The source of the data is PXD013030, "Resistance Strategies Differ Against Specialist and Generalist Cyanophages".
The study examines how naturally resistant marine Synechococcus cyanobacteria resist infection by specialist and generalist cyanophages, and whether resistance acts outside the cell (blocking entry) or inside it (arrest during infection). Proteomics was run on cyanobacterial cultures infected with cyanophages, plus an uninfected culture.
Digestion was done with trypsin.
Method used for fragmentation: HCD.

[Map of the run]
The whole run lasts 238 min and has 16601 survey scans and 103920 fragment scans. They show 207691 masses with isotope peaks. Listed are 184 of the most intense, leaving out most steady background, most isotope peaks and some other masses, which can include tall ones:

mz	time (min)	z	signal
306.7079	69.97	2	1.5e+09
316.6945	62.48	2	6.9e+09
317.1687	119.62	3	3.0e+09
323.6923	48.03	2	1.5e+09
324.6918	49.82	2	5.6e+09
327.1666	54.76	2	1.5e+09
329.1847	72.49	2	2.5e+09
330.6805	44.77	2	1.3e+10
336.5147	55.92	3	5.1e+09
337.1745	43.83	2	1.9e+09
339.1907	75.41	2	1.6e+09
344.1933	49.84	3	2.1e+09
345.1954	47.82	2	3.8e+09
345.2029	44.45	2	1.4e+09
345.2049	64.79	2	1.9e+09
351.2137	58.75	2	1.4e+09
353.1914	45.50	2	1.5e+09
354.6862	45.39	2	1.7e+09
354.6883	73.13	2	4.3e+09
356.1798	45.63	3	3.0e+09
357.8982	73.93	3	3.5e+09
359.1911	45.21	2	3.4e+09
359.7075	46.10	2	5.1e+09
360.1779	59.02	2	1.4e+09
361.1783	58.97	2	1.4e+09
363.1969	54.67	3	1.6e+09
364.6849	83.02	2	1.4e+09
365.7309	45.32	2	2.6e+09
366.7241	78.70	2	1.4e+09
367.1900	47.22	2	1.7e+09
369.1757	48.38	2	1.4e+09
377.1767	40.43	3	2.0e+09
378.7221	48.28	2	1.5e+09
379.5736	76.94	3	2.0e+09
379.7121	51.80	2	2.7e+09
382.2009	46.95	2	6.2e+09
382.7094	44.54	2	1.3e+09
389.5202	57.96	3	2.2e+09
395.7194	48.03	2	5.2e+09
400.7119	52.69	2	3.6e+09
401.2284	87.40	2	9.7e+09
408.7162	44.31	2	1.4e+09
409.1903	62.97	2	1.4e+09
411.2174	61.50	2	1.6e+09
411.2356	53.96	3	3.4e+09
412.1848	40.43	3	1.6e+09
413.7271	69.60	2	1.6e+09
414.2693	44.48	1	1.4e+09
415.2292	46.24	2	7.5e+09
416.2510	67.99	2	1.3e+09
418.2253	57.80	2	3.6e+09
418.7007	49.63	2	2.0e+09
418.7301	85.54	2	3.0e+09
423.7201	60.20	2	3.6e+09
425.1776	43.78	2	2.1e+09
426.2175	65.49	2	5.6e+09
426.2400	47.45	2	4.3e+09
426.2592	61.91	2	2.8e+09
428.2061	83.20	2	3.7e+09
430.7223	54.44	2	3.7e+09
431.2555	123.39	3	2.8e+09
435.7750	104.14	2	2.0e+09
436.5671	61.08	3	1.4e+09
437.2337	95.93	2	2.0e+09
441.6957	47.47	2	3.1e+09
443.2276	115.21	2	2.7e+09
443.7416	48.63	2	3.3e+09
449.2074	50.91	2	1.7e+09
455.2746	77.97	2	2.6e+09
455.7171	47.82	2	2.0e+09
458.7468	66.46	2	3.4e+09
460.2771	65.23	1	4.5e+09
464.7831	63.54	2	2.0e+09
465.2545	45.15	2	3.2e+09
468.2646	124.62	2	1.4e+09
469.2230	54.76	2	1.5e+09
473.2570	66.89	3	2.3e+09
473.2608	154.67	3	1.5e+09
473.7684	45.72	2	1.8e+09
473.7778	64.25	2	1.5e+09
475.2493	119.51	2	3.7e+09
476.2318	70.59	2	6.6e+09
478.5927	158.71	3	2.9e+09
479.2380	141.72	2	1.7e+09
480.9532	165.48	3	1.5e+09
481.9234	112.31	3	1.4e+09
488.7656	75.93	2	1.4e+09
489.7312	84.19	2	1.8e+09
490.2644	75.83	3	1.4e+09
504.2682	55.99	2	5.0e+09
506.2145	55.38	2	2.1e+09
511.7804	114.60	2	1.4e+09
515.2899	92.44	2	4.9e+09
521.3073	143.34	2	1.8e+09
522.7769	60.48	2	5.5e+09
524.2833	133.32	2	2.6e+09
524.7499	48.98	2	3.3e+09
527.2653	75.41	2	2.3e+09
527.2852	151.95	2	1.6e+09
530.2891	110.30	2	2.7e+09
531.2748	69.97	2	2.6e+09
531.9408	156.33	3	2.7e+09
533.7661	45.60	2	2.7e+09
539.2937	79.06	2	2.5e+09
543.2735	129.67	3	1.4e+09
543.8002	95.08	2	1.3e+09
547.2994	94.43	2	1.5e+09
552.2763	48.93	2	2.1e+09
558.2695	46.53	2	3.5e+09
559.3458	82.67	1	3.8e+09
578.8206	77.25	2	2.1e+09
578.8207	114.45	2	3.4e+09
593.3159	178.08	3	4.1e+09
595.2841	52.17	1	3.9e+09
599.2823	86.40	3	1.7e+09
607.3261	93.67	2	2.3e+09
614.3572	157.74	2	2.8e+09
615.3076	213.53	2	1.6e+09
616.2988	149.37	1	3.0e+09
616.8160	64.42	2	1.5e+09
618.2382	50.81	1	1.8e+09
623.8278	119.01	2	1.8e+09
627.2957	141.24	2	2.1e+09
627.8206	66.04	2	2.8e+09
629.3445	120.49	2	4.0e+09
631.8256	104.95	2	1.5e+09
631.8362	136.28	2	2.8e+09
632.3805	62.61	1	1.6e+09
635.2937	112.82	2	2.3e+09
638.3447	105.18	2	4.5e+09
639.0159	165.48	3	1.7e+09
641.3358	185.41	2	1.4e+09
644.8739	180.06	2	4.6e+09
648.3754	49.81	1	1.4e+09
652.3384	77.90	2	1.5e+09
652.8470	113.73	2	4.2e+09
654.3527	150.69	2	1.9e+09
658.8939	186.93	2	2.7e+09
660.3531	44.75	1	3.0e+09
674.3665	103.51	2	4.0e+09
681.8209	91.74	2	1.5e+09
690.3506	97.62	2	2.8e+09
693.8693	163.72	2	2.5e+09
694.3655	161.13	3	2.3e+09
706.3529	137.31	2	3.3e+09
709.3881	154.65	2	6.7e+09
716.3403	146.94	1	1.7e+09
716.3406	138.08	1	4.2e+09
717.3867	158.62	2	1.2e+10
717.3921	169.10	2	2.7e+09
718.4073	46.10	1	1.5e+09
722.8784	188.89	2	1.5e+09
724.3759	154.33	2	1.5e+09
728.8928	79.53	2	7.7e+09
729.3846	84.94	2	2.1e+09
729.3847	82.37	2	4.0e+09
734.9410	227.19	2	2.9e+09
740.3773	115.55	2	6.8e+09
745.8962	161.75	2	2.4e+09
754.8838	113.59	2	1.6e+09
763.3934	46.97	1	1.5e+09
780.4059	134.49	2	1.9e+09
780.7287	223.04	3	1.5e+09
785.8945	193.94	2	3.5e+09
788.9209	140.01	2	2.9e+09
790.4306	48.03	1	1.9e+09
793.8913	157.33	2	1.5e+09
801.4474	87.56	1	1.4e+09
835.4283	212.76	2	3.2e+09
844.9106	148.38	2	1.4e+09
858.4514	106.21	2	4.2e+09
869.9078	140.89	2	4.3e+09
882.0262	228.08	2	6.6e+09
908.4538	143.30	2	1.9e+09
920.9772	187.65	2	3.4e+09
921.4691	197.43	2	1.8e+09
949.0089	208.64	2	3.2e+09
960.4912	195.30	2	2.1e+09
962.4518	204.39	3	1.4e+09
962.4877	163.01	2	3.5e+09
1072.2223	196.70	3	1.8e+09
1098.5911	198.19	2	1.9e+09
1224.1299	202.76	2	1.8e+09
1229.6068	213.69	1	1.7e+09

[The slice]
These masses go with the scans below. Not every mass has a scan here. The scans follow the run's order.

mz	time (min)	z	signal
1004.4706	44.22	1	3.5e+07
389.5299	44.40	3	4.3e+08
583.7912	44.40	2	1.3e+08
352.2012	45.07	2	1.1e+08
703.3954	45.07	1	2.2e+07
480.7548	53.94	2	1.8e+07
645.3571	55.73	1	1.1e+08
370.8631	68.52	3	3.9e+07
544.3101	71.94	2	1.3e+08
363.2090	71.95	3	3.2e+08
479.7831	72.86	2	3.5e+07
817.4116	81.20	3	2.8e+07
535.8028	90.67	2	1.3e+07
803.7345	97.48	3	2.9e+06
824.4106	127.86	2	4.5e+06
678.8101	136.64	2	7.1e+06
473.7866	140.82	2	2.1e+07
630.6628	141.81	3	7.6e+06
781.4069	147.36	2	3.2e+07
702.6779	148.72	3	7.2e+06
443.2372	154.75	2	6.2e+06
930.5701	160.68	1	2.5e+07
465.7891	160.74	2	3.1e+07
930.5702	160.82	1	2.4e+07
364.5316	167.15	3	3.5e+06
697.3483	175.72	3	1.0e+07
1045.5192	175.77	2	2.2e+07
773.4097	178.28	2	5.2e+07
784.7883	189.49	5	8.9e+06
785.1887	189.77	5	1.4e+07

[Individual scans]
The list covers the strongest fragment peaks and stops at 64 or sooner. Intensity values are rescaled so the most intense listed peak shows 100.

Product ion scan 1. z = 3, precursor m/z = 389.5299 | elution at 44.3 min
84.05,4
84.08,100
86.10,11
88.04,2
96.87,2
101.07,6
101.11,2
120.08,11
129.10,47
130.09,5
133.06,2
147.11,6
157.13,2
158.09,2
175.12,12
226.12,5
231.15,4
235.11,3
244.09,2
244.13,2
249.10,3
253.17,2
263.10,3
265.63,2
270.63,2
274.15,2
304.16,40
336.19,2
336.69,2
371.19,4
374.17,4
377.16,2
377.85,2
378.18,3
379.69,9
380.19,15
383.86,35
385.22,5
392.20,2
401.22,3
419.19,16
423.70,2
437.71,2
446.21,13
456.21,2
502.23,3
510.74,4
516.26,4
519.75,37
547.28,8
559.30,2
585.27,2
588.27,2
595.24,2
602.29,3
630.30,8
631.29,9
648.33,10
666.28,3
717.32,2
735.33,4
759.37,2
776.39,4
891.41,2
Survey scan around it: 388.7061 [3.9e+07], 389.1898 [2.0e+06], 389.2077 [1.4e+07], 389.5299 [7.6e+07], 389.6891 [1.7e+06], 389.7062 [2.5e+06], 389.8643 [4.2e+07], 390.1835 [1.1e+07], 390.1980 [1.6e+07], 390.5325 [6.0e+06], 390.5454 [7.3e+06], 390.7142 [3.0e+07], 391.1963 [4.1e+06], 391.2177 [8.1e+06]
Plausible peptides:
1. KFDQTKDER (confidence 90%)
Assigned peaks: 84.08: K-NH3 immonium, 304.16: y2+, 519.75: y8++, 383.86: prec-NH3+++, 419.19: y3+, 380.19: y6-NH3++, 446.21: y7++, 175.12: y1+, 120.08: F immonium, 648.33: y5+, 379.69: y6-H2O++, 547.28: y4+, 101.07: Q immonium, 510.74: y8-H2O++, 776.39: y6+, 84.05: E-H2O immonium, 374.17: b3-NH3+, 263.10: internal-FD, 602.29: b5-H2O+, 235.11: internal-FD-CO, 502.23: b4-NH3+, 423.70: b7-NH3++, 891.41: y7+, 244.09: internal-DQ, 759.37: y6-NH3+, 265.63: y4-NH3++, 274.15: y4++, 244.13: internal-KD, 101.11: a1+, 158.09: y1-NH3+, 88.04: D immonium

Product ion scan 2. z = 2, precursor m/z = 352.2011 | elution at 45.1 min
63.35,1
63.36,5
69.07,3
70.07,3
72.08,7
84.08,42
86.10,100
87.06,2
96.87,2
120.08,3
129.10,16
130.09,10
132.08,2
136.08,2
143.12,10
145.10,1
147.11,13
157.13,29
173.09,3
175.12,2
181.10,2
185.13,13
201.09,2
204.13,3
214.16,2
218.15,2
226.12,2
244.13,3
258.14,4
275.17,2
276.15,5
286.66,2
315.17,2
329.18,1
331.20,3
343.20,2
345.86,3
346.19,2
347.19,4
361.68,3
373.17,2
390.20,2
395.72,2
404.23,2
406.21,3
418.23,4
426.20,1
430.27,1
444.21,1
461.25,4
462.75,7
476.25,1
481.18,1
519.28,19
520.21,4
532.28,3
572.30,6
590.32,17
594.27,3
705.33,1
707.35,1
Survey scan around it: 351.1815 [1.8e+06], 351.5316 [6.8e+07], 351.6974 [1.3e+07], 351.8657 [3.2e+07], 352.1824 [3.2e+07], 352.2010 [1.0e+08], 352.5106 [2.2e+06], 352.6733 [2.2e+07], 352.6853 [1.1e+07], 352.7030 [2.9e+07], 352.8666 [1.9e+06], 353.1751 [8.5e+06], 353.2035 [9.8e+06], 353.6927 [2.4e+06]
Plausible peptides:
1. IATAAEK (confidence 90%)
Assigned peaks: 86.10: L/I immonium, 84.08: K-NH3 immonium, 157.13: a2+, 519.28: y5+, 590.32: y6+, 129.10: y1-H2O+, 147.11: y1+, 185.13: b2+, 130.09: y1-NH3+, 572.30: y6-H2O+, 276.15: y2+, 418.23: y4+, 347.19: y3+, 258.14: y2-H2O+, 244.13: internal-ATA, 173.09: internal-AT, 343.20: prec-H2O++, 373.17: internal-TAAE, 226.12: internal-ATA-H2O, 201.09: internal-AE, 315.17: internal-ATAA, 286.66: y6-H2O++, 329.18: y3-H2O+, 145.10: internal-AT-CO

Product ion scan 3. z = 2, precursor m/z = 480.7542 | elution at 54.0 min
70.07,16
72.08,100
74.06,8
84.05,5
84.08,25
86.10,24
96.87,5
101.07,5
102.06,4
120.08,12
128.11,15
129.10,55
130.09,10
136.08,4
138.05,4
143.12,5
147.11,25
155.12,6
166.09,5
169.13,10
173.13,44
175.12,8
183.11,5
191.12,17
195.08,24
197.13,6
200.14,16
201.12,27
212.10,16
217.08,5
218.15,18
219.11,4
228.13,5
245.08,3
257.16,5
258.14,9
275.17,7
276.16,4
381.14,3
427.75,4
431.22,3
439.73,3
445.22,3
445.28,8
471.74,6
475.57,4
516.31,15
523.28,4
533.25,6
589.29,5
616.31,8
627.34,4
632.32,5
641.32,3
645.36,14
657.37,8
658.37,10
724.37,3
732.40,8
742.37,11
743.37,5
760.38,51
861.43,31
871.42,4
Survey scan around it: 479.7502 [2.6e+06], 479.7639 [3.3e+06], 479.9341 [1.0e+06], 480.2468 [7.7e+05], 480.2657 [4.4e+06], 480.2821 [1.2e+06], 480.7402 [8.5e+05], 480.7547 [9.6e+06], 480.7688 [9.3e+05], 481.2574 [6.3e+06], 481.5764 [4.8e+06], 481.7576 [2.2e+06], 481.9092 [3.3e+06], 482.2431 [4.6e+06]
Plausible peptides:
1. VTDEAGLQK (confidence 99%)
Assigned peaks: 72.08: V immonium, 129.10: y1-H2O+, 760.38: y7+, 173.13: a2+, 861.43: y8+, 201.12: b2+, 84.08: K-NH3 immonium, 147.11: y1+, 86.10: L/I immonium, 516.31: y5+, 645.36: y6+, 742.37: y7-H2O+, 130.09: y1-NH3+, 258.14: y2-NH3+, 445.28: y4+, 74.06: T immonium, 275.17: y2+, 217.08: internal-TD, 84.05: E-H2O immonium, 257.16: y2-H2O+, 101.07: Q immonium, 183.11: b2-H2O+, 102.06: E immonium, 627.34: y6-H2O+, 245.08: internal-DE, 431.22: y8++

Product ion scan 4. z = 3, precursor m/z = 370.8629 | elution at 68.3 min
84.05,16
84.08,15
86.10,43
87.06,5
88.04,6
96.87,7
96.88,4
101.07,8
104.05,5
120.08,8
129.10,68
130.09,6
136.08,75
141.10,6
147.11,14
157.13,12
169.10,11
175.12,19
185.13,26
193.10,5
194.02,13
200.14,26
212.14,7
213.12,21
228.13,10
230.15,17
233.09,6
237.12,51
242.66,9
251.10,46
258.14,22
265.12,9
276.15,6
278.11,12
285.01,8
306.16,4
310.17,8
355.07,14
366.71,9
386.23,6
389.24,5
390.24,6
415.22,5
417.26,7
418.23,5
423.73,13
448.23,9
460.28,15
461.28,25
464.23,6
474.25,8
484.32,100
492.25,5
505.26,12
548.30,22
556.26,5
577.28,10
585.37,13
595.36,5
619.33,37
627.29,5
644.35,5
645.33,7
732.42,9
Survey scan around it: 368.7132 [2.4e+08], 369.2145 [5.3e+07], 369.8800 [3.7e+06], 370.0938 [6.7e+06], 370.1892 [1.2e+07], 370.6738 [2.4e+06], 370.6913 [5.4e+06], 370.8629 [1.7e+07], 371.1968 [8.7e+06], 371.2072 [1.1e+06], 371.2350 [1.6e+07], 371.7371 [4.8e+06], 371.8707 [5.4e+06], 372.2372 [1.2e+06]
Plausible peptides:
1. TYNLAMNRK (confidence 99%)
Assigned peaks: 136.08: Y immonium, 129.10: y1-H2O+, 237.12: a2+, 86.10: L/I immonium, 619.33: y5+, 548.30: y4+, 84.08: K-NH3 immonium, 147.11: y1+, 423.73: y7++, 505.26: y8++, 265.12: b2+, 366.71: y6++, 732.42: y6+, 310.17: y5++, 417.26: y3+, 130.09: y1-NH3+, 87.06: N immonium, 415.22: y7-NH3++, 104.05: M immonium, 492.25: b4+

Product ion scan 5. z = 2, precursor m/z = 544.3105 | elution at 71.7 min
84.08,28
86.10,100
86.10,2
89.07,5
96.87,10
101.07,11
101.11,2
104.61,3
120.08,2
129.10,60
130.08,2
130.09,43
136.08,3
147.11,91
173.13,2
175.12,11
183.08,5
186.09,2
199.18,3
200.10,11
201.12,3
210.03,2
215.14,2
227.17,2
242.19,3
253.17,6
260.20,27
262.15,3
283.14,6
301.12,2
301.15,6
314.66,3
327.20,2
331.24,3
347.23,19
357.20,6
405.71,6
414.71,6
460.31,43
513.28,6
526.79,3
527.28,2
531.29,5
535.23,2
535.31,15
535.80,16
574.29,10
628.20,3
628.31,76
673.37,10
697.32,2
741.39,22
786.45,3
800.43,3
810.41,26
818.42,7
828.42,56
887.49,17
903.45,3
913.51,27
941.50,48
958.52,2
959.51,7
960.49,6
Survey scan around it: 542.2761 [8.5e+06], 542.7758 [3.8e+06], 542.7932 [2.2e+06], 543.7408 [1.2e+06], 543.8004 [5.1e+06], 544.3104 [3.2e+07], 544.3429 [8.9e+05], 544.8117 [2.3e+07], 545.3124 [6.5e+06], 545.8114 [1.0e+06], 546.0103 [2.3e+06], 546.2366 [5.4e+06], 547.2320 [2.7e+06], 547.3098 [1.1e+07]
Plausible peptides:
1. LRNEDISLK (confidence 99%)
Assigned peaks: 86.10: L/I immonium, 147.11: y1+, 628.31: b5+, 129.10: y1-H2O+, 828.42: b7+, 941.50: b8+, 460.31: y4+, 130.09: y1-NH3+, 84.08: K-NH3 immonium, 260.20: y2+, 913.51: a8+, 810.41: b7-H2O+, 741.39: b6+, 347.23: y3+, 535.31: prec-H2O++, 818.42: y7+, 513.28: b4+, 414.71: b7++, 253.17: b2-NH3+, 405.71: b7-H2O++, 800.43: a7+, 242.19: y2-H2O+, 201.12: internal-IS, 314.66: b5++, 101.11: K immonium, 173.13: internal-IS-CO
Likely co-fragmented peptide: AQTLVAQAER (2+), giving 175.12: y1+, 200.10: b2+, 301.15: b3+, 574.29: y5+, 673.37: y6+, 887.49: y8+

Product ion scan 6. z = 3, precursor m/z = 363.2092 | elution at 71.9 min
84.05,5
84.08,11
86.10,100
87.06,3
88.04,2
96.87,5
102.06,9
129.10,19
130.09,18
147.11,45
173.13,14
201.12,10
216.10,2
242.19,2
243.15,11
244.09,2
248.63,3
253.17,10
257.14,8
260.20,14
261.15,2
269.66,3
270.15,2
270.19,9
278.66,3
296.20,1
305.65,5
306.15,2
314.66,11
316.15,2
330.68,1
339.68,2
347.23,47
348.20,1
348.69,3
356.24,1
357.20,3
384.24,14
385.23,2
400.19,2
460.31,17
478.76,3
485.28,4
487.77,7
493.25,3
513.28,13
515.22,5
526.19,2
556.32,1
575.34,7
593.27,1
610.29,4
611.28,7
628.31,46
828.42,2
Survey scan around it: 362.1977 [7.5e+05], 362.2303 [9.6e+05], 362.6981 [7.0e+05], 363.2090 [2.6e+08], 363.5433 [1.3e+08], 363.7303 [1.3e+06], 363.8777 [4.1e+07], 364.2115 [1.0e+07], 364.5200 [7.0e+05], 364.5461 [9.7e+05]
Same neutral mass as scan 5, at another charge and at about the same time. Recurring here: scan 5's b4+, b5+, b5++, b7+, y1+, y2+, y3+ and y4+.
Plausible peptides:
1. LRNEDISLK (confidence 99%)
Assigned peaks: 86.10: L/I immonium, 347.23: y3+, 628.31: b5+, 147.11: y1+, 129.10: y1-H2O+, 130.09: y1-NH3+, 460.31: y4+, 260.20: y2+, 173.13: internal-IS-CO, 384.24: b3+, 513.28: b4+, 84.08: K-NH3 immonium, 314.66: b5++, 253.17: b2-NH3+, 201.12: internal-IS, 102.06: E immonium, 270.19: b2+, 257.14: b4++, 487.77: y8++, 575.34: y5+, 611.28: b5-NH3+, 84.05: E-H2O immonium, 515.22: internal-RNED, 305.65: b5-H2O++, 485.28: a4+, 610.29: b5-H2O+, 87.06: N immonium, 478.76: y8-H2O++, 248.63: b4-NH3++, 357.20: prec-H2O+++, 88.04: D immonium, 242.19: y2-H2O+, 400.19: internal-RNE, 216.10: internal-NE-CO, 306.15: b5-NH3++, 244.09: internal-NE, 316.15: internal-DIS, 828.42: b7+, 356.24: a3+

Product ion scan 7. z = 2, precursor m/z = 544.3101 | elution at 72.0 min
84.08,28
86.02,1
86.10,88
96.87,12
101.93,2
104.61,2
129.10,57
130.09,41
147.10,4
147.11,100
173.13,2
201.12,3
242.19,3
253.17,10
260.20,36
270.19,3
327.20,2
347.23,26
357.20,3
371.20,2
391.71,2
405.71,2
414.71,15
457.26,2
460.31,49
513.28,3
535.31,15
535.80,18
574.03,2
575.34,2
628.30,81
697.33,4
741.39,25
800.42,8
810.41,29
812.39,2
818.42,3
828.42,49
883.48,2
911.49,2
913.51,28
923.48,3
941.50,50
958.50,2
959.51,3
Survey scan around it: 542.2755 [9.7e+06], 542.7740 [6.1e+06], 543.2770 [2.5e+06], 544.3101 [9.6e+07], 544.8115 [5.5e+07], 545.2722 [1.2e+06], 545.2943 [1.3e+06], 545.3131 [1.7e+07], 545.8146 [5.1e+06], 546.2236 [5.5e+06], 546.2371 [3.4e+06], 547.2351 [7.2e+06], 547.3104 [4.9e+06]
Same neutral mass as scan 6, at another charge and at about the same time. Recurring here: that scan's b4+, b5+, b7+, y1+, y2+, y3+, y4+ and y5+.
Plausible peptides:
1. LRNEDISLK (confidence 99%)
Assigned peaks: 147.11: y1+, 86.10: L/I immonium, 628.30: b5+, 129.10: y1-H2O+, 941.50: b8+, 828.42: b7+, 460.31: y4+, 130.09: y1-NH3+, 260.20: y2+, 810.41: b7-H2O+, 913.51: a8+, 84.08: K-NH3 immonium, 347.23: y3+, 741.39: b6+, 535.80: prec-NH3++, 414.71: b7++, 535.31: prec-H2O++, 253.17: b2-NH3+, 800.42: y7-H2O+, 818.42: y7+, 242.19: y2-H2O+, 270.19: b2+, 201.12: internal-IS, 513.28: b4+, 405.71: b7-H2O++, 371.20: b6++, 575.34: y5+, 173.13: internal-IS-CO

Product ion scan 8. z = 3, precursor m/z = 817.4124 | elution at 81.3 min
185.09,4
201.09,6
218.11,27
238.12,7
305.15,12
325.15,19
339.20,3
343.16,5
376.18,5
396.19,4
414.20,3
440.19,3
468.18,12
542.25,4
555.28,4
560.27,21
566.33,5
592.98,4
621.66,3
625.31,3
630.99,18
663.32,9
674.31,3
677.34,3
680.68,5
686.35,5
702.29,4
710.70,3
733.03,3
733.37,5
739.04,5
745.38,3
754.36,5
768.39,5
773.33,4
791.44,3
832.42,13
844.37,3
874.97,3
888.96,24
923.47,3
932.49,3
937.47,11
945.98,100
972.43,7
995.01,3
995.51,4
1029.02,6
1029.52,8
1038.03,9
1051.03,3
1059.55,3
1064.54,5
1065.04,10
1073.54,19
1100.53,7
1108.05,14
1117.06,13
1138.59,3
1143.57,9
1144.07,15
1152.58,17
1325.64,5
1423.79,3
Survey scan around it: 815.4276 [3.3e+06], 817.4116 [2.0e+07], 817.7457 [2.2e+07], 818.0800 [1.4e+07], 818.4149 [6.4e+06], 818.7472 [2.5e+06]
Plausible peptides:
1. GSEH[+57.0215]PHAAQKPQPLQLNPSASAQ (confidence 45%)
2. [+57.0215]-GSEHPHAAQKPQPLQLNPSASAQ (confidence 15%)
3. GSE[+57.0215]HPHAAQKPQPLQLNPSASAQ (confidence 10%)
These differ only in where the modification sits.
Assigned peaks, taking the likeliest candidate: 945.98: b17++, 218.11: y2+, 888.96: b16++, 560.27: y6+, 1073.54: b20++, 1152.58: b22++, 1144.07: b22-NH3++, 1108.05: b21-H2O++, 832.42: b15++, 1117.06: b21++, 468.18: b4+, 305.15: y3+, 937.47: b17-NH3++, 1065.04: b20-NH3++, 1038.03: b19++, 1143.57: b22-H2O++, 663.32: b12++, 1029.52: b19-NH3++, 1100.53: b10+, 972.43: b9+, 201.09: y2-NH3+, 1029.02: b19-H2O++, 768.39: b14++, 376.18: y4+, 1325.64: b12+, 566.33: internal-PLQLN, 343.16: internal-PSAS, 1064.54: b20-H2O++, 773.33: b7+, 542.25: y6-H2O+, 185.09: internal-PS, 702.29: b6+, 339.20: internal-QPL, 414.20: internal-PSASA, 874.97: y17++, 844.37: b8+, 440.19: a4+, 674.31: y7+

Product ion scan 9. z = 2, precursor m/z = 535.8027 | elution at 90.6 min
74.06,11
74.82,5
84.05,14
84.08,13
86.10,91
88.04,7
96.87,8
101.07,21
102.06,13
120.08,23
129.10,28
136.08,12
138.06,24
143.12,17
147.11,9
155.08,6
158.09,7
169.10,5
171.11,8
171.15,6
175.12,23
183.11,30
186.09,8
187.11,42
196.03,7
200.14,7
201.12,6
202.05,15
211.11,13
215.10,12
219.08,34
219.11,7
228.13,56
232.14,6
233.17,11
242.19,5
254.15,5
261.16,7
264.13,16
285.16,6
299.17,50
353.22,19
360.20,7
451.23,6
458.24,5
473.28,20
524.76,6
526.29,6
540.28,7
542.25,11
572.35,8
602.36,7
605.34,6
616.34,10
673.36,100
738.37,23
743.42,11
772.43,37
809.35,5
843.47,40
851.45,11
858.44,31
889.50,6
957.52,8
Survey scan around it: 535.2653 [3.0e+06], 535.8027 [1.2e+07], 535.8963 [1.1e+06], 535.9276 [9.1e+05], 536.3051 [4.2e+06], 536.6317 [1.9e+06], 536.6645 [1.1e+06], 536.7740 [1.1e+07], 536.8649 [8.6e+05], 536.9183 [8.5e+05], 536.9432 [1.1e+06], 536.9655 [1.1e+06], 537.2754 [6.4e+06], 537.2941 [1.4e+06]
Plausible peptides:
1. LNAVGAQLER (confidence 99%)
Assigned peaks: 673.36: y6+, 86.10: L/I immonium, 228.13: b2+, 299.17: b3+, 843.47: y8+, 772.43: y7+, 175.12: y1+, 101.07: Q immonium, 143.12: internal-AV-CO, 84.05: E-H2O immonium, 211.11: b2-NH3+, 102.06: E immonium, 616.34: y5+, 957.52: y9+, 171.11: internal-AV, 186.09: internal-NA, 200.14: a2+, 158.09: y1-NH3+, 285.16: internal-NAV
Likely co-fragmented peptide: DVDGNVLQGR (2+), giving 215.10: b2+, 232.14: y2+, 473.28: y4+, 572.35: y5+, 743.42: y7+, 858.44: y8+

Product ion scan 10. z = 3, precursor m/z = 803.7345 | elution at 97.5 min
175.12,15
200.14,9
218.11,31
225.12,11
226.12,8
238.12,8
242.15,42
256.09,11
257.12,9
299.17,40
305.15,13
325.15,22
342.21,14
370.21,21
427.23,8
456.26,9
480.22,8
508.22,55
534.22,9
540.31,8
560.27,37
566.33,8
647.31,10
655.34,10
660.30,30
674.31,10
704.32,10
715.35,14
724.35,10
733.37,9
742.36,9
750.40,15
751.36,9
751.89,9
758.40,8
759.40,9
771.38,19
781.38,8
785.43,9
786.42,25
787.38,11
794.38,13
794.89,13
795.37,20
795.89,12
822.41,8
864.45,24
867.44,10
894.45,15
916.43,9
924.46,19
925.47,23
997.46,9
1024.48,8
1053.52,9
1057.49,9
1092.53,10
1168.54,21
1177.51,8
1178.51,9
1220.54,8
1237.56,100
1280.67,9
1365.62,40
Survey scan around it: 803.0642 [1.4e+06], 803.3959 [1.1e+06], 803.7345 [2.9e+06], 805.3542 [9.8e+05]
Plausible peptides:
1. GSEHPH[+15.9949]AAQKPQPLQLNPSASAQ (confidence 10%)
2. GSEH[+15.9949]PHAAQKPQPLQLNPSASAQ (confidence 5%)
3. GSEHPHAAQKP[+15.9949]QPLQLNPSASAQ (confidence 5%)
4. GSEHPHAAQKPQP[+15.9949]LQLNPSASAQ (confidence 5%)
These differ only in where the modification sits.
Assigned peaks, taking the likeliest candidate: 508.22: b5+, 560.27: y6+, 218.11: y2+, 925.47: b17++, 305.15: y3+, 256.09: b3-H2O+, 674.31: y7+, 480.22: a5+

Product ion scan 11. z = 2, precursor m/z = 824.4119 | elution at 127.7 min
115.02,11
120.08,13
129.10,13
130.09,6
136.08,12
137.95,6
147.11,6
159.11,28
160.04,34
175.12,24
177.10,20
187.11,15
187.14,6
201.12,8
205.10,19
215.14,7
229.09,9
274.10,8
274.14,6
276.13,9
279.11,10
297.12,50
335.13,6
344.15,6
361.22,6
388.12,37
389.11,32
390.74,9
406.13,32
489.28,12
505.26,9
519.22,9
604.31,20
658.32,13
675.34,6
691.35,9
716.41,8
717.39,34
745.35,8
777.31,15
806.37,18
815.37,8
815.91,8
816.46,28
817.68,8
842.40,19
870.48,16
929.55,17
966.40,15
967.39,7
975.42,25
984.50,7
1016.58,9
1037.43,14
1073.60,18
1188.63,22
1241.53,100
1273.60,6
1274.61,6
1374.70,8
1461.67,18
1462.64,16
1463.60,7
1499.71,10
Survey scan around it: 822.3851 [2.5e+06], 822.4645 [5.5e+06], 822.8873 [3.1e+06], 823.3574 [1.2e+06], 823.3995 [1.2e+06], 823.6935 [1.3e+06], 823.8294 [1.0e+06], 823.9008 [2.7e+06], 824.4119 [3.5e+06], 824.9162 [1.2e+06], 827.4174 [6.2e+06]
Plausible peptides:
1. SVSGEDGSLVLN[+0.9840]QSVR (confidence 98%)
Assigned peaks: 717.39: y6+, 816.46: y7+, 159.11: a2+, 175.12: y1+, 1188.63: y11+, 604.31: y5+, 1073.60: y10+, 929.55: y8+, 187.11: b2+, 489.28: y4+, 1016.58: y9+, 274.10: internal-SGE, 1374.70: y13+, 815.91: prec-NH3++, 274.14: b3+, 361.22: y3+

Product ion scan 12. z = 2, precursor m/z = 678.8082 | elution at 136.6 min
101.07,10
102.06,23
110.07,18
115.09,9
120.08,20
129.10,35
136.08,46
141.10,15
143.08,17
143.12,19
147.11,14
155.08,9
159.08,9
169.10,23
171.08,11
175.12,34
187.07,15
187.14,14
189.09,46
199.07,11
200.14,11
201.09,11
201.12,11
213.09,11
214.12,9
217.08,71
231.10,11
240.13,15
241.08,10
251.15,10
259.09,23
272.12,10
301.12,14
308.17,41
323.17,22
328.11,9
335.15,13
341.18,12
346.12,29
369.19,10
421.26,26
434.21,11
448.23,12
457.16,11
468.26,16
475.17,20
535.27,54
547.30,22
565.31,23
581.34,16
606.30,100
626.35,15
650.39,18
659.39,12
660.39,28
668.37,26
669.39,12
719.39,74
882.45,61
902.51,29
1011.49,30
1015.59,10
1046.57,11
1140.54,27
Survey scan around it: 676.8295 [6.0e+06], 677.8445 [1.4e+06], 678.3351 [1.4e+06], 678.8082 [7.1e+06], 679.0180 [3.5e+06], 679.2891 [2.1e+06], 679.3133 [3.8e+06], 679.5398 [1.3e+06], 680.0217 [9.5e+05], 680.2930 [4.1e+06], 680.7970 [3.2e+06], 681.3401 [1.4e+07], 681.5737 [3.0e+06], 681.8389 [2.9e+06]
Plausible peptides:
1. SEEEYLASLC[+57.0215]R (confidence 99%)
Assigned peaks: 606.30: y5+, 719.39: y6+, 217.08: b2+, 882.45: y7+, 535.27: y4+, 136.08: Y immonium, 189.09: a2+, 175.12: y1+, 1011.49: y8+, 346.12: b3+, 1140.54: y9+, 102.06: E immonium, 259.09: internal-EE, 475.17: b4+, 335.15: y2+, 448.23: y3+, 231.10: internal-EE-CO, 199.07: b2-H2O+, 457.16: b4-H2O+, 201.12: internal-SL, 241.08: internal-EE-H2O, 328.11: b3-H2O+, 159.08: internal-AS

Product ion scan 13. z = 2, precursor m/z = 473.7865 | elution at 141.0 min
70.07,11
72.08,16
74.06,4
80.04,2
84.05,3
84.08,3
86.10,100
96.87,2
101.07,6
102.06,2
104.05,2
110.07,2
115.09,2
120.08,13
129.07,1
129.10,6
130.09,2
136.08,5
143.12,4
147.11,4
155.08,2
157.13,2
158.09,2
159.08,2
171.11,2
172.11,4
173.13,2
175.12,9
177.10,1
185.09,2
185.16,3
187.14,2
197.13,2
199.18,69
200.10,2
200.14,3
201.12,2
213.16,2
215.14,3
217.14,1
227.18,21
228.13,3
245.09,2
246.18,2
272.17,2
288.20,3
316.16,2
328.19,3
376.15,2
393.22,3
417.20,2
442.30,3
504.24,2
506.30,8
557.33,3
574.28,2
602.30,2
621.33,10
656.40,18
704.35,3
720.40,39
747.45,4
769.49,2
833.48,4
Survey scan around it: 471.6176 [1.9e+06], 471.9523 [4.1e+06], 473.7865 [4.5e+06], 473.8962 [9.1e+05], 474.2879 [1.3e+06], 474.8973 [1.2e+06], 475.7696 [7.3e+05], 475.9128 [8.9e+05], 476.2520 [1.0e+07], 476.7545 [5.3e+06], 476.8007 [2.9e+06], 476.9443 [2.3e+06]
Plausible peptides:
1. LIVDLM[+15.9949]VK (confidence 99%)
Assigned peaks: 86.10: L/I immonium, 199.18: a2+, 720.40: y6+, 227.18: b2+, 656.40: y6-CH4SO+, 72.08: V immonium, 621.33: y5+, 506.30: y4+, 129.10: y1-H2O+, 147.11: y1+, 833.48: y7+, 84.08: K-NH3 immonium, 442.30: y4-CH4SO+, 557.33: y5-CH4SO+, 185.16: internal-IV-CO, 393.22: y3+, 328.19: internal-IVD, 246.18: y2+, 769.49: y7-CH4SO+, 376.15: internal-DLM[+15.9949], 213.16: internal-IV, 104.05: M immonium, 130.09: y1-NH3+

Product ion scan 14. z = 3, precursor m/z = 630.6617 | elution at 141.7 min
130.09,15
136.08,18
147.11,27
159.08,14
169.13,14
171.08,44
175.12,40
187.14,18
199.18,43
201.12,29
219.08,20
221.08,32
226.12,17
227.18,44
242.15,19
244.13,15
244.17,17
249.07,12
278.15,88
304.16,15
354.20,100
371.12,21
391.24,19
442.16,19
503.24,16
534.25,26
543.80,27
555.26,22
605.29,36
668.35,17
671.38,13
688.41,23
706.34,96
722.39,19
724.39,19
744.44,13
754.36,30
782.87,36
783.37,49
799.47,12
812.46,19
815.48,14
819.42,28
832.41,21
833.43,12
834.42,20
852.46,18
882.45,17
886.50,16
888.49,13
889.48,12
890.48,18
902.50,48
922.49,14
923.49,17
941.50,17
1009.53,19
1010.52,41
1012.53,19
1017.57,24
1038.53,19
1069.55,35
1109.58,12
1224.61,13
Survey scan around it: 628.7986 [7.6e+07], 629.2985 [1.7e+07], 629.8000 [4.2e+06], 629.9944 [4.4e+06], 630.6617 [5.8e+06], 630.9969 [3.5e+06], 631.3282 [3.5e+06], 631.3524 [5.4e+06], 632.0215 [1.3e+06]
Plausible peptides:
1. ILVGPGEN[+0.9840]AGVVDLGEGHR (confidence 95%)
Assigned peaks: 783.37: y7+, 227.18: b2+, 199.18: a2+, 175.12: y1+, 782.87: y16++, 754.36: y15++, 555.26: y5+, 832.41: y17++, 1038.53: y10+, 882.45: y8+, 668.35: y6+, 1109.58: y11+

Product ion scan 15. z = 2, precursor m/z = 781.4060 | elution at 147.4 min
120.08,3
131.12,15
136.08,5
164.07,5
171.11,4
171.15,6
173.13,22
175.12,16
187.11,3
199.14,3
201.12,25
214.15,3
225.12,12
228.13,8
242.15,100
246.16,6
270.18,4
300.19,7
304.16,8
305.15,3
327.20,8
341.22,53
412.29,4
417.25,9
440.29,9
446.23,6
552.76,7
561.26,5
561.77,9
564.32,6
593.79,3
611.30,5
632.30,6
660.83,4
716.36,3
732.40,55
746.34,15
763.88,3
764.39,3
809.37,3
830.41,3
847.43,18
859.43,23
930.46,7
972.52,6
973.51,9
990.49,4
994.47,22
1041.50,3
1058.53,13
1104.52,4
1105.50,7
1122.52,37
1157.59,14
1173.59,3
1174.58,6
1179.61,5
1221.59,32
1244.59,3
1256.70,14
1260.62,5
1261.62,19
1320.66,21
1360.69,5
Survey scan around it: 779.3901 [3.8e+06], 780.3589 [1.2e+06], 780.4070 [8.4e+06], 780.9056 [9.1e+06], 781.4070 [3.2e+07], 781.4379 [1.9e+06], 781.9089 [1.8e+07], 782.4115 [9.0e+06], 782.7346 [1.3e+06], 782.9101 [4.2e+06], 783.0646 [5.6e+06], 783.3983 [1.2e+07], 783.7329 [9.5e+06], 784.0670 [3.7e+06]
Plausible peptides:
1. LQVVQM[+15.9949]DPAFLER (confidence 99%)
Assigned peaks: 242.15: b2+, 732.40: y6+, 341.22: b3+, 1122.52: y9+, 1221.59: y10+, 994.47: y8+, 1320.66: y11+, 847.43: y7+, 175.12: y1+, 1157.59: y10-CH4SO+, 1058.53: y9-CH4SO+, 225.12: b2-NH3+, 417.25: y3+, 440.29: b4+, 561.77: y9++, 228.13: internal-QV, 304.16: y2+, 327.20: internal-QVV, 930.46: y8-CH4SO+, 1105.50: y9-NH3+, 552.76: y9-H2O++, 564.32: y4+, 171.15: internal-VV-CO, 611.30: y10++, 660.83: y11++, 412.29: a4+, 1104.52: y9-H2O+, 830.41: b7+, 199.14: internal-VV, 120.08: F immonium, 214.15: a2+

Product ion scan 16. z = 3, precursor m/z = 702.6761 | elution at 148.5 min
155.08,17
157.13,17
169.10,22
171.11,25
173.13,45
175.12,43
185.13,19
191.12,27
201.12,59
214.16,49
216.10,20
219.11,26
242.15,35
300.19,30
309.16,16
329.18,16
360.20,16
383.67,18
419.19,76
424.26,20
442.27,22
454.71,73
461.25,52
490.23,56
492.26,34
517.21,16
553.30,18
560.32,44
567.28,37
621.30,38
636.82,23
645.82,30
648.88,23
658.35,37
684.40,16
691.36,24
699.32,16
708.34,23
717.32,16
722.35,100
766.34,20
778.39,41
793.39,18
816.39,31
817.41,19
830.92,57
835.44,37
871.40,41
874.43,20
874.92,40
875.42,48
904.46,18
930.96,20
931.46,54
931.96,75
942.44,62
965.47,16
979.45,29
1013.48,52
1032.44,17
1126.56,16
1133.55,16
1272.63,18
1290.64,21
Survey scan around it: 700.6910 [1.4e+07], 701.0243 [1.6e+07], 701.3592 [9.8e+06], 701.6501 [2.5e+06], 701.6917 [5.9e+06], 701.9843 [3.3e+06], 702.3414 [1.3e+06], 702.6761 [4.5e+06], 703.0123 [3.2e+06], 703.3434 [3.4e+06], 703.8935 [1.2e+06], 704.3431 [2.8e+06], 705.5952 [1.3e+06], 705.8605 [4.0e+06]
Plausible peptides:
1. SLVAAC[+57.0215]DVPAGTEITEAM[+15.9949]VR (confidence 99%)
Assigned peaks: 722.35: y6+, 201.12: b2+, 173.13: a2+, 175.12: y1+, 621.30: y5+, 835.44: y7+, 658.35: y6-CH4SO+, 242.15: internal-VAA, 492.26: y4+, 816.39: b8+, 300.19: b3+, 645.82: y12++, 636.82: y12-H2O++, 442.27: b5+, 1290.64: y12+, 424.26: b5-H2O+, 1272.63: y12-H2O+, 717.32: b7+, 699.32: b7-H2O+

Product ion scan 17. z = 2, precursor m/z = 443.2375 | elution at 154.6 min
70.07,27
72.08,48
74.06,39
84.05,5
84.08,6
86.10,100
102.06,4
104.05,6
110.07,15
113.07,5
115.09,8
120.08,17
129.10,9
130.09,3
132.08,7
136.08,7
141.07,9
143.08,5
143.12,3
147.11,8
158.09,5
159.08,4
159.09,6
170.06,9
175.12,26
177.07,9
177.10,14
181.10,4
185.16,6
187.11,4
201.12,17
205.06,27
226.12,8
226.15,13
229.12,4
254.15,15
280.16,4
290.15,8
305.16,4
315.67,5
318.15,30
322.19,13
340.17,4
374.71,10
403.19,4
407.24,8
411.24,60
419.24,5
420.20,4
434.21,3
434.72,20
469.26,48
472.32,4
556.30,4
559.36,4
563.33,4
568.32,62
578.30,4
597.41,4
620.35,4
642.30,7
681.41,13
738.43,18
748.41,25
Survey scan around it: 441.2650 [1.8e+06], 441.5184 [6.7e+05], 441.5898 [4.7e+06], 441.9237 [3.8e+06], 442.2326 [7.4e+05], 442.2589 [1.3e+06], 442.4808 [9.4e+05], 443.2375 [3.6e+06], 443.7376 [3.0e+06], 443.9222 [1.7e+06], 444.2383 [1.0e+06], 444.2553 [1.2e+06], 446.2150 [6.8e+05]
Plausible peptides:
1. M[+15.9949]GLVFFR (confidence 99%)
Assigned peaks: 86.10: L/I immonium, 568.32: y4+, 411.24: prec-CH4SO++, 469.26: y3+, 72.08: V immonium, 318.15: b3+, 205.06: b2+, 175.12: y1+, 434.72: prec-NH3++, 738.43: y6+, 120.08: F immonium, 254.15: b3-CH4SO+, 322.19: y2+, 681.41: y5+, 177.07: a2+, 141.07: b2-CH4SO+, 290.15: a3+, 104.05: M immonium, 158.09: y1-NH3+, 305.16: y2-NH3+

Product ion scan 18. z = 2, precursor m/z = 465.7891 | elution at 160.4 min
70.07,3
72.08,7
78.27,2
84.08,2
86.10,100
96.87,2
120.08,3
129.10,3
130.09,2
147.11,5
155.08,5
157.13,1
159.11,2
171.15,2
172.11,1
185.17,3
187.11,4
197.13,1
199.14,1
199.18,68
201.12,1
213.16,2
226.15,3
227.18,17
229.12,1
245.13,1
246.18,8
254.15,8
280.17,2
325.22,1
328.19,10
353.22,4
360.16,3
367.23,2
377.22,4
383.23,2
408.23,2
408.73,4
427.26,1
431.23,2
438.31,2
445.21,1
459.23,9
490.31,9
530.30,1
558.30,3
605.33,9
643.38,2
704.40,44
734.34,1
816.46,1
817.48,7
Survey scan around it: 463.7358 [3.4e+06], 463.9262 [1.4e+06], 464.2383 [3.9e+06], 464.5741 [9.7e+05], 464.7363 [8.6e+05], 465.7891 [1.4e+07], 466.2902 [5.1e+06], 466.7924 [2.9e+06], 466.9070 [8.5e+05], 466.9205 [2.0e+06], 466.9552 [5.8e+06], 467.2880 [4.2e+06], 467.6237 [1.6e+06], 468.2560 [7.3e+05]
Against scan 13, this peptide measures about 15.99 Da lighter. The peaks in common include that scan's b2+, y1+ and y2+. Shifted by that mass: that scan's y3+ to 377.22, y4+ to 490.31, y5+ to 605.33, y6+ to 704.40, y7+ to 817.48.
Plausible peptides:
1. LIVDLMVK (confidence 99%)
Assigned peaks: 86.10: L/I immonium, 199.18: a2+, 704.40: y6+, 227.18: b2+, 328.19: internal-IVD, 605.33: y5+, 459.23: internal-VDLM, 490.31: y4+, 246.18: y2+, 72.08: V immonium, 817.48: y7+, 147.11: y1+, 377.22: y3+, 360.16: internal-DLM, 185.17: internal-IV-CO, 129.10: y1-H2O+, 213.16: internal-IV, 84.08: K-NH3 immonium, 130.09: y1-NH3+, 229.12: internal-DL, 245.13: internal-LM, 201.12: internal-DL-CO

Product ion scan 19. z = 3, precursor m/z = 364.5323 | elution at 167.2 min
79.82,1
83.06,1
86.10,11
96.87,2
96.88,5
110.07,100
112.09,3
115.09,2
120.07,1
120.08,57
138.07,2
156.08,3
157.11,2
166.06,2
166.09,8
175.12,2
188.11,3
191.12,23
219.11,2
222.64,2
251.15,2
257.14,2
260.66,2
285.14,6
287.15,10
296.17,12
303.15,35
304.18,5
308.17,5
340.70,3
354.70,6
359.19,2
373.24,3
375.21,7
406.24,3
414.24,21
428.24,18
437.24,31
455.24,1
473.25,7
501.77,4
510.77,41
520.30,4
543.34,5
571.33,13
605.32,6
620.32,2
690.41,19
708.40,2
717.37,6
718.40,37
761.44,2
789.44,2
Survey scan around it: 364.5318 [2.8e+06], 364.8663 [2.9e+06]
Plausible peptides:
1. AFRPFGIHF (confidence 99%)
Assigned peaks: 110.07: H immonium, 120.08: F immonium, 510.77: y8++, 303.15: y2+, 437.24: y7++, 191.12: a2+, 86.10: L/I immonium, 166.09: y1+, 473.25: y4+, 375.21: b3+, 285.14: y2-H2O+, 717.37: y6+, 304.18: internal-FR, 308.17: internal-GIH, 188.11: b3++, 112.09: R-NH3 immonium, 789.44: b7+, 359.19: y6++, 219.11: b2+, 251.15: internal-IH, 620.32: y5+, 761.44: a7+, 455.24: b4-NH3+

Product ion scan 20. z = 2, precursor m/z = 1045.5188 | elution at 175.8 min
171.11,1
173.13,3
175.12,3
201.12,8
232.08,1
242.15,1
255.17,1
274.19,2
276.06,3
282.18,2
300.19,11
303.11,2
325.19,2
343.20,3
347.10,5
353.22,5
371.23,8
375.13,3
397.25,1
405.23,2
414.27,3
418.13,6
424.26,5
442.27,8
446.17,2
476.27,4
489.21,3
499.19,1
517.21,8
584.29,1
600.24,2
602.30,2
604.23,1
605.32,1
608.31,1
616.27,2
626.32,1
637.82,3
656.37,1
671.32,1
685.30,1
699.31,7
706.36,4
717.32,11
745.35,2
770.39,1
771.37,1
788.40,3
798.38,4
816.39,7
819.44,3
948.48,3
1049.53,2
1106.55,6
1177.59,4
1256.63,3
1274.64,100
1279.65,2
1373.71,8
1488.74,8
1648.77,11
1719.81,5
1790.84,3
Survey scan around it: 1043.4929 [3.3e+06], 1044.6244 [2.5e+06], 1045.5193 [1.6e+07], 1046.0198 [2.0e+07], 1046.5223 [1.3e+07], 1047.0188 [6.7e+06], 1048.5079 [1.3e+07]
Against scan 16, this peptide measures about 15.98 Da lighter. The peaks in common include that scan's b2+, b3+, b5+, b7+, b8+ and y1+. Shifted by that mass, divided by the ion's charge: scan 16's y4+ to 476.27, y6+ to 706.36, y7+ to 819.44, y12+ to 1274.64, y12++ to 637.82.
Plausible peptides:
1. SLVAAC[+57.0215]DVPAGTEITEAMVR (confidence 99%)
Assigned peaks: 1274.64: y12+, 717.32: b7+, 1648.77: y15+, 300.19: b3+, 371.23: b4+, 1488.74: y14+, 1373.71: y13+, 201.12: b2+, 442.27: b5+, 816.39: b8+, 699.31: b7-H2O+, 1106.55: y10+, 424.26: b5-H2O+, 1719.81: y16+, 353.22: b4-H2O+, 347.10: internal-AC[+57.0215]D, 476.27: y4+, 706.36: y6+, 798.38: b8-H2O+, 1177.59: y11+, 175.12: y1+, 637.82: y12++, 173.13: a2+, 276.06: internal-C[+57.0215]D, 1256.63: y12-H2O+, 1790.84: y17+, 375.13: internal-C[+57.0215]DV, 819.44: y7+, 414.27: a5+, 948.48: y8+, 788.40: a8+, 446.17: internal-AC[+57.0215]DV, 325.19: internal-VPAG, 405.23: y3+, 602.30: b6+, 303.11: internal-AAC[+57.0215], 1049.53: y9+, 274.19: y2+, 282.18: b3-H2O+, 242.15: internal-VAA, 171.11: internal-VA, 584.29: b6-H2O+, 232.08: internal-AC[+57.0215]

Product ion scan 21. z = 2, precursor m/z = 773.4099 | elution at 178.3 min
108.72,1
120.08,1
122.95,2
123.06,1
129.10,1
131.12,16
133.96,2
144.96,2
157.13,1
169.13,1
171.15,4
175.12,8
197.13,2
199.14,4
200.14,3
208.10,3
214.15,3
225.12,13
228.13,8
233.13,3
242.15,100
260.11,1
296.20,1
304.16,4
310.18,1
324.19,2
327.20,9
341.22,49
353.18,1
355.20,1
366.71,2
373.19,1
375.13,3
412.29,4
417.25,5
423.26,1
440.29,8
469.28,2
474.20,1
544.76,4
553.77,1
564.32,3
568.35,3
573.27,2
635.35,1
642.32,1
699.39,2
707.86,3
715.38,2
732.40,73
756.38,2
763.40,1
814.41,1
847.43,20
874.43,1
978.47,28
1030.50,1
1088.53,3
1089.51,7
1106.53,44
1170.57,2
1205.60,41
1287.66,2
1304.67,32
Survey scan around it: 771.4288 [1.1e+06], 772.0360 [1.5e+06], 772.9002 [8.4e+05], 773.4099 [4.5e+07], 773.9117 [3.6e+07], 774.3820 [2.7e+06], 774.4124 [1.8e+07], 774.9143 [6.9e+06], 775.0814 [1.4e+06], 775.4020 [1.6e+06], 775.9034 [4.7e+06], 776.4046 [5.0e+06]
Against scan 15, the neutral mass is about 15.99 Da lighter. Shared peaks include that scan's b3+, b4+, y1+, y2+, y3+, y4+, y6+ and y7+. Moved by the same mass, divided by the ion's charge: that scan's b7+ to 814.41, y8+ to 978.47, y9+ to 1106.53, y9++ to 553.77, y10+ to 1205.60.
Plausible peptides:
1. LQVVQMDPAFLER (confidence 99%)
Assigned peaks: 242.15: b2+, 732.40: y6+, 341.22: b3+, 1106.53: y9+, 1205.60: y10+, 1304.67: y11+, 978.47: y8+, 847.43: y7+, 225.12: b2-NH3+, 327.20: internal-QVV, 175.12: y1+, 440.29: b4+, 228.13: internal-QV, 1089.51: y9-NH3+, 417.25: y3+, 544.76: y9-H2O++, 171.15: internal-VV-CO, 412.29: a4+, 199.14: internal-VV, 304.16: y2+, 214.15: a2+, 707.86: y12-H2O++, 568.35: b5+, 200.14: internal-QV-CO, 375.13: internal-QMD, 564.32: y4+, 699.39: b6+, 366.71: y6++, 324.19: b3-NH3+, 715.38: y6-NH3+, 635.35: y5+, 814.41: b7+, 553.77: y9++, 120.08: F immonium, 423.26: b4-NH3+, 474.20: internal-VQMD, 260.11: internal-QM

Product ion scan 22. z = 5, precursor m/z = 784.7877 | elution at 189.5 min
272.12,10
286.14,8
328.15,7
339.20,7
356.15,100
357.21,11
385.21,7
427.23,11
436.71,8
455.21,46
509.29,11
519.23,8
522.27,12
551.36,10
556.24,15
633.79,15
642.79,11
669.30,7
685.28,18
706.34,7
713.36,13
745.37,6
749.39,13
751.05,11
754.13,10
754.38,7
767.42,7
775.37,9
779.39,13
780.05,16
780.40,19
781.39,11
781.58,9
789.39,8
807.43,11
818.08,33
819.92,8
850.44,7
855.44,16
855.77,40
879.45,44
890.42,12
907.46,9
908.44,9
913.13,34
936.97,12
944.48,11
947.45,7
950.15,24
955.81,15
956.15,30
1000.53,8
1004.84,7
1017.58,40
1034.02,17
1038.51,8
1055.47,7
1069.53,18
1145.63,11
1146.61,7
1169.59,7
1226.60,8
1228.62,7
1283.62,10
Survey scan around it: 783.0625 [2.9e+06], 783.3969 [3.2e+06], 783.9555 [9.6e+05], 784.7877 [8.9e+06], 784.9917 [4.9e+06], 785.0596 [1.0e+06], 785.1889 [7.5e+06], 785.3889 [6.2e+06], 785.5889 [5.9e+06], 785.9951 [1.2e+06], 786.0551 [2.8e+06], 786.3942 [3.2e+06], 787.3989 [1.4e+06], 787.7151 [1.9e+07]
Plausible peptides:
1. VN[+0.9840]GLSSFTTM[+15.9949]QTALNSLAGHYASYANRPLPEALHDR (confidence 85%)
Assigned peaks: 455.21: b5-NH3+, 879.45: y24+++, 855.77: y23+++, 913.13: y25+++, 818.08: y22+++, 956.15: y26+++ 13C, 1069.53: y19++, 1034.02: y18++, 855.44: y15++, 955.81: y26+++, 713.36: y19+++, 936.97: y16++, 890.42: b9-H2O+, 357.21: a4+, 781.39: prec-NH3^5, 751.05: y20+++, 272.12: b3+, 781.58: prec-NH3^5 13C, 908.44: b9+, 1038.51: y28+++, 789.39: b8-H2O+, 819.92: y14++, 286.14: internal-N[+0.9840]GL, 1226.60: y22++, 1169.59: y21++, 1055.47: b10+, 1004.84: y27+++, 385.21: b4+, 706.34: b7+

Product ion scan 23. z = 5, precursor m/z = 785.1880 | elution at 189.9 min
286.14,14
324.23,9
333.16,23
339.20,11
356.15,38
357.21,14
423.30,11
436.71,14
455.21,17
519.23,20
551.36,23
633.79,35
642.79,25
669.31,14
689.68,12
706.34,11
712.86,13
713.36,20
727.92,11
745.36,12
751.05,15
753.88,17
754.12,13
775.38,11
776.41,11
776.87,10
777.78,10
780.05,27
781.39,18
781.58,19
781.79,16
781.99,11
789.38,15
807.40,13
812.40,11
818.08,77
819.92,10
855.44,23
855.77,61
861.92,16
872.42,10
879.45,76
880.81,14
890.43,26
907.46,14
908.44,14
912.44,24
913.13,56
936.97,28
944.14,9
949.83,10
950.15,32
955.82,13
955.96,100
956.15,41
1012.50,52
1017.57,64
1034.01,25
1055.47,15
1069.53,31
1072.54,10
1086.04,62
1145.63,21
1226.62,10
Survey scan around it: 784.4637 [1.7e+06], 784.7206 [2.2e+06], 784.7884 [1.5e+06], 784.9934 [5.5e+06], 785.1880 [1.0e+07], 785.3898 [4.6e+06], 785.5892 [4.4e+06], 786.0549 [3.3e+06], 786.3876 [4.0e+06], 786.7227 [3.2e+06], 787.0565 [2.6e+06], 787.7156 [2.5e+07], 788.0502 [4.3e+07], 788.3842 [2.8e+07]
Plausible peptides:
1. VN[+0.9840]GLSSFTTM[+15.9949]QTALNSLAGHYASYANRPLPEALHDR selected as M+2 (confidence 90%)
Assigned peaks: 818.08: y22+++, 879.45: y24+++, 855.77: y23+++, 913.13: y25+++, 956.15: y26+++ 13C, 1069.53: y19++, 936.97: y16++, 890.43: b9-H2O+, 1034.01: y18++, 855.44: y15++, 713.36: y19+++, 781.58: prec-NH3^5 13C, 781.39: prec-NH3^5, 455.21: b5-NH3+, 781.79: prec-NH3^5 13C2, 751.05: y20+++, 1055.47: b10+, 789.38: b8-H2O+, 286.14: internal-N[+0.9840]GL, 908.44: b9+, 955.82: y26+++, 689.68: y18+++, 706.34: b7+, 781.99: prec-NH3^5 13C3, 776.41: y13++, 819.92: y14++, 1226.62: y22++

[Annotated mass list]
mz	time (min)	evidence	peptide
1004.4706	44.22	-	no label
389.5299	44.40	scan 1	KFDQTKDER
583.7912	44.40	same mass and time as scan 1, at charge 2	KFDQTKDER
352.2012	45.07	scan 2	IATAAEK
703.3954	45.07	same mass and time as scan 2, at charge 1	IATAAEK
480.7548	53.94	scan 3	VTDEAGLQK
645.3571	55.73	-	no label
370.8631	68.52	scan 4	TYNLAMNRK
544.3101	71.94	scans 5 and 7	LRNEDISLK
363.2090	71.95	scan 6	LRNEDISLK
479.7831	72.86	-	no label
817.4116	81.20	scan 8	GSEH[+57.0215]PHAAQKPQPLQLNPSASAQ (only a guess)
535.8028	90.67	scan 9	LNAVGAQLER
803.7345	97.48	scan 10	GSEHPH[+15.9949]AAQKPQPLQLNPSASAQ (only a guess)
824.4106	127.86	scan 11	SVSGEDGSLVLN[+0.9840]QSVR
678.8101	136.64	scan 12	SEEEYLASLC[+57.0215]R
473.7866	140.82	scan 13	LIVDLM[+15.9949]VK
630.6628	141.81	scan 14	ILVGPGEN[+0.9840]AGVVDLGEGHR
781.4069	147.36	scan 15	LQVVQM[+15.9949]DPAFLER
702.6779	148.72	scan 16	SLVAAC[+57.0215]DVPAGTEITEAM[+15.9949]VR
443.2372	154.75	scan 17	M[+15.9949]GLVFFR
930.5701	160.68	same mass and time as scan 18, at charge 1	LIVDLMVK
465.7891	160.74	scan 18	LIVDLMVK
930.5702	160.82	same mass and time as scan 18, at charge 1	LIVDLMVK
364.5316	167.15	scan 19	AFRPFGIHF
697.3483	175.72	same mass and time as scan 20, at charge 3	SLVAAC[+57.0215]DVPAGTEITEAMVR
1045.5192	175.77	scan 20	SLVAAC[+57.0215]DVPAGTEITEAMVR
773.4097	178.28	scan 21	LQVVQMDPAFLER
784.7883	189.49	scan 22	VN[+0.9840]GLSSFTTM[+15.9949]QTALNSLAGHYASYANRPLPEALHDR
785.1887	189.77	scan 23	VN[+0.9840]GLSSFTTM[+15.9949]QTALNSLAGHYASYANRPLPEALHDR selected as M+2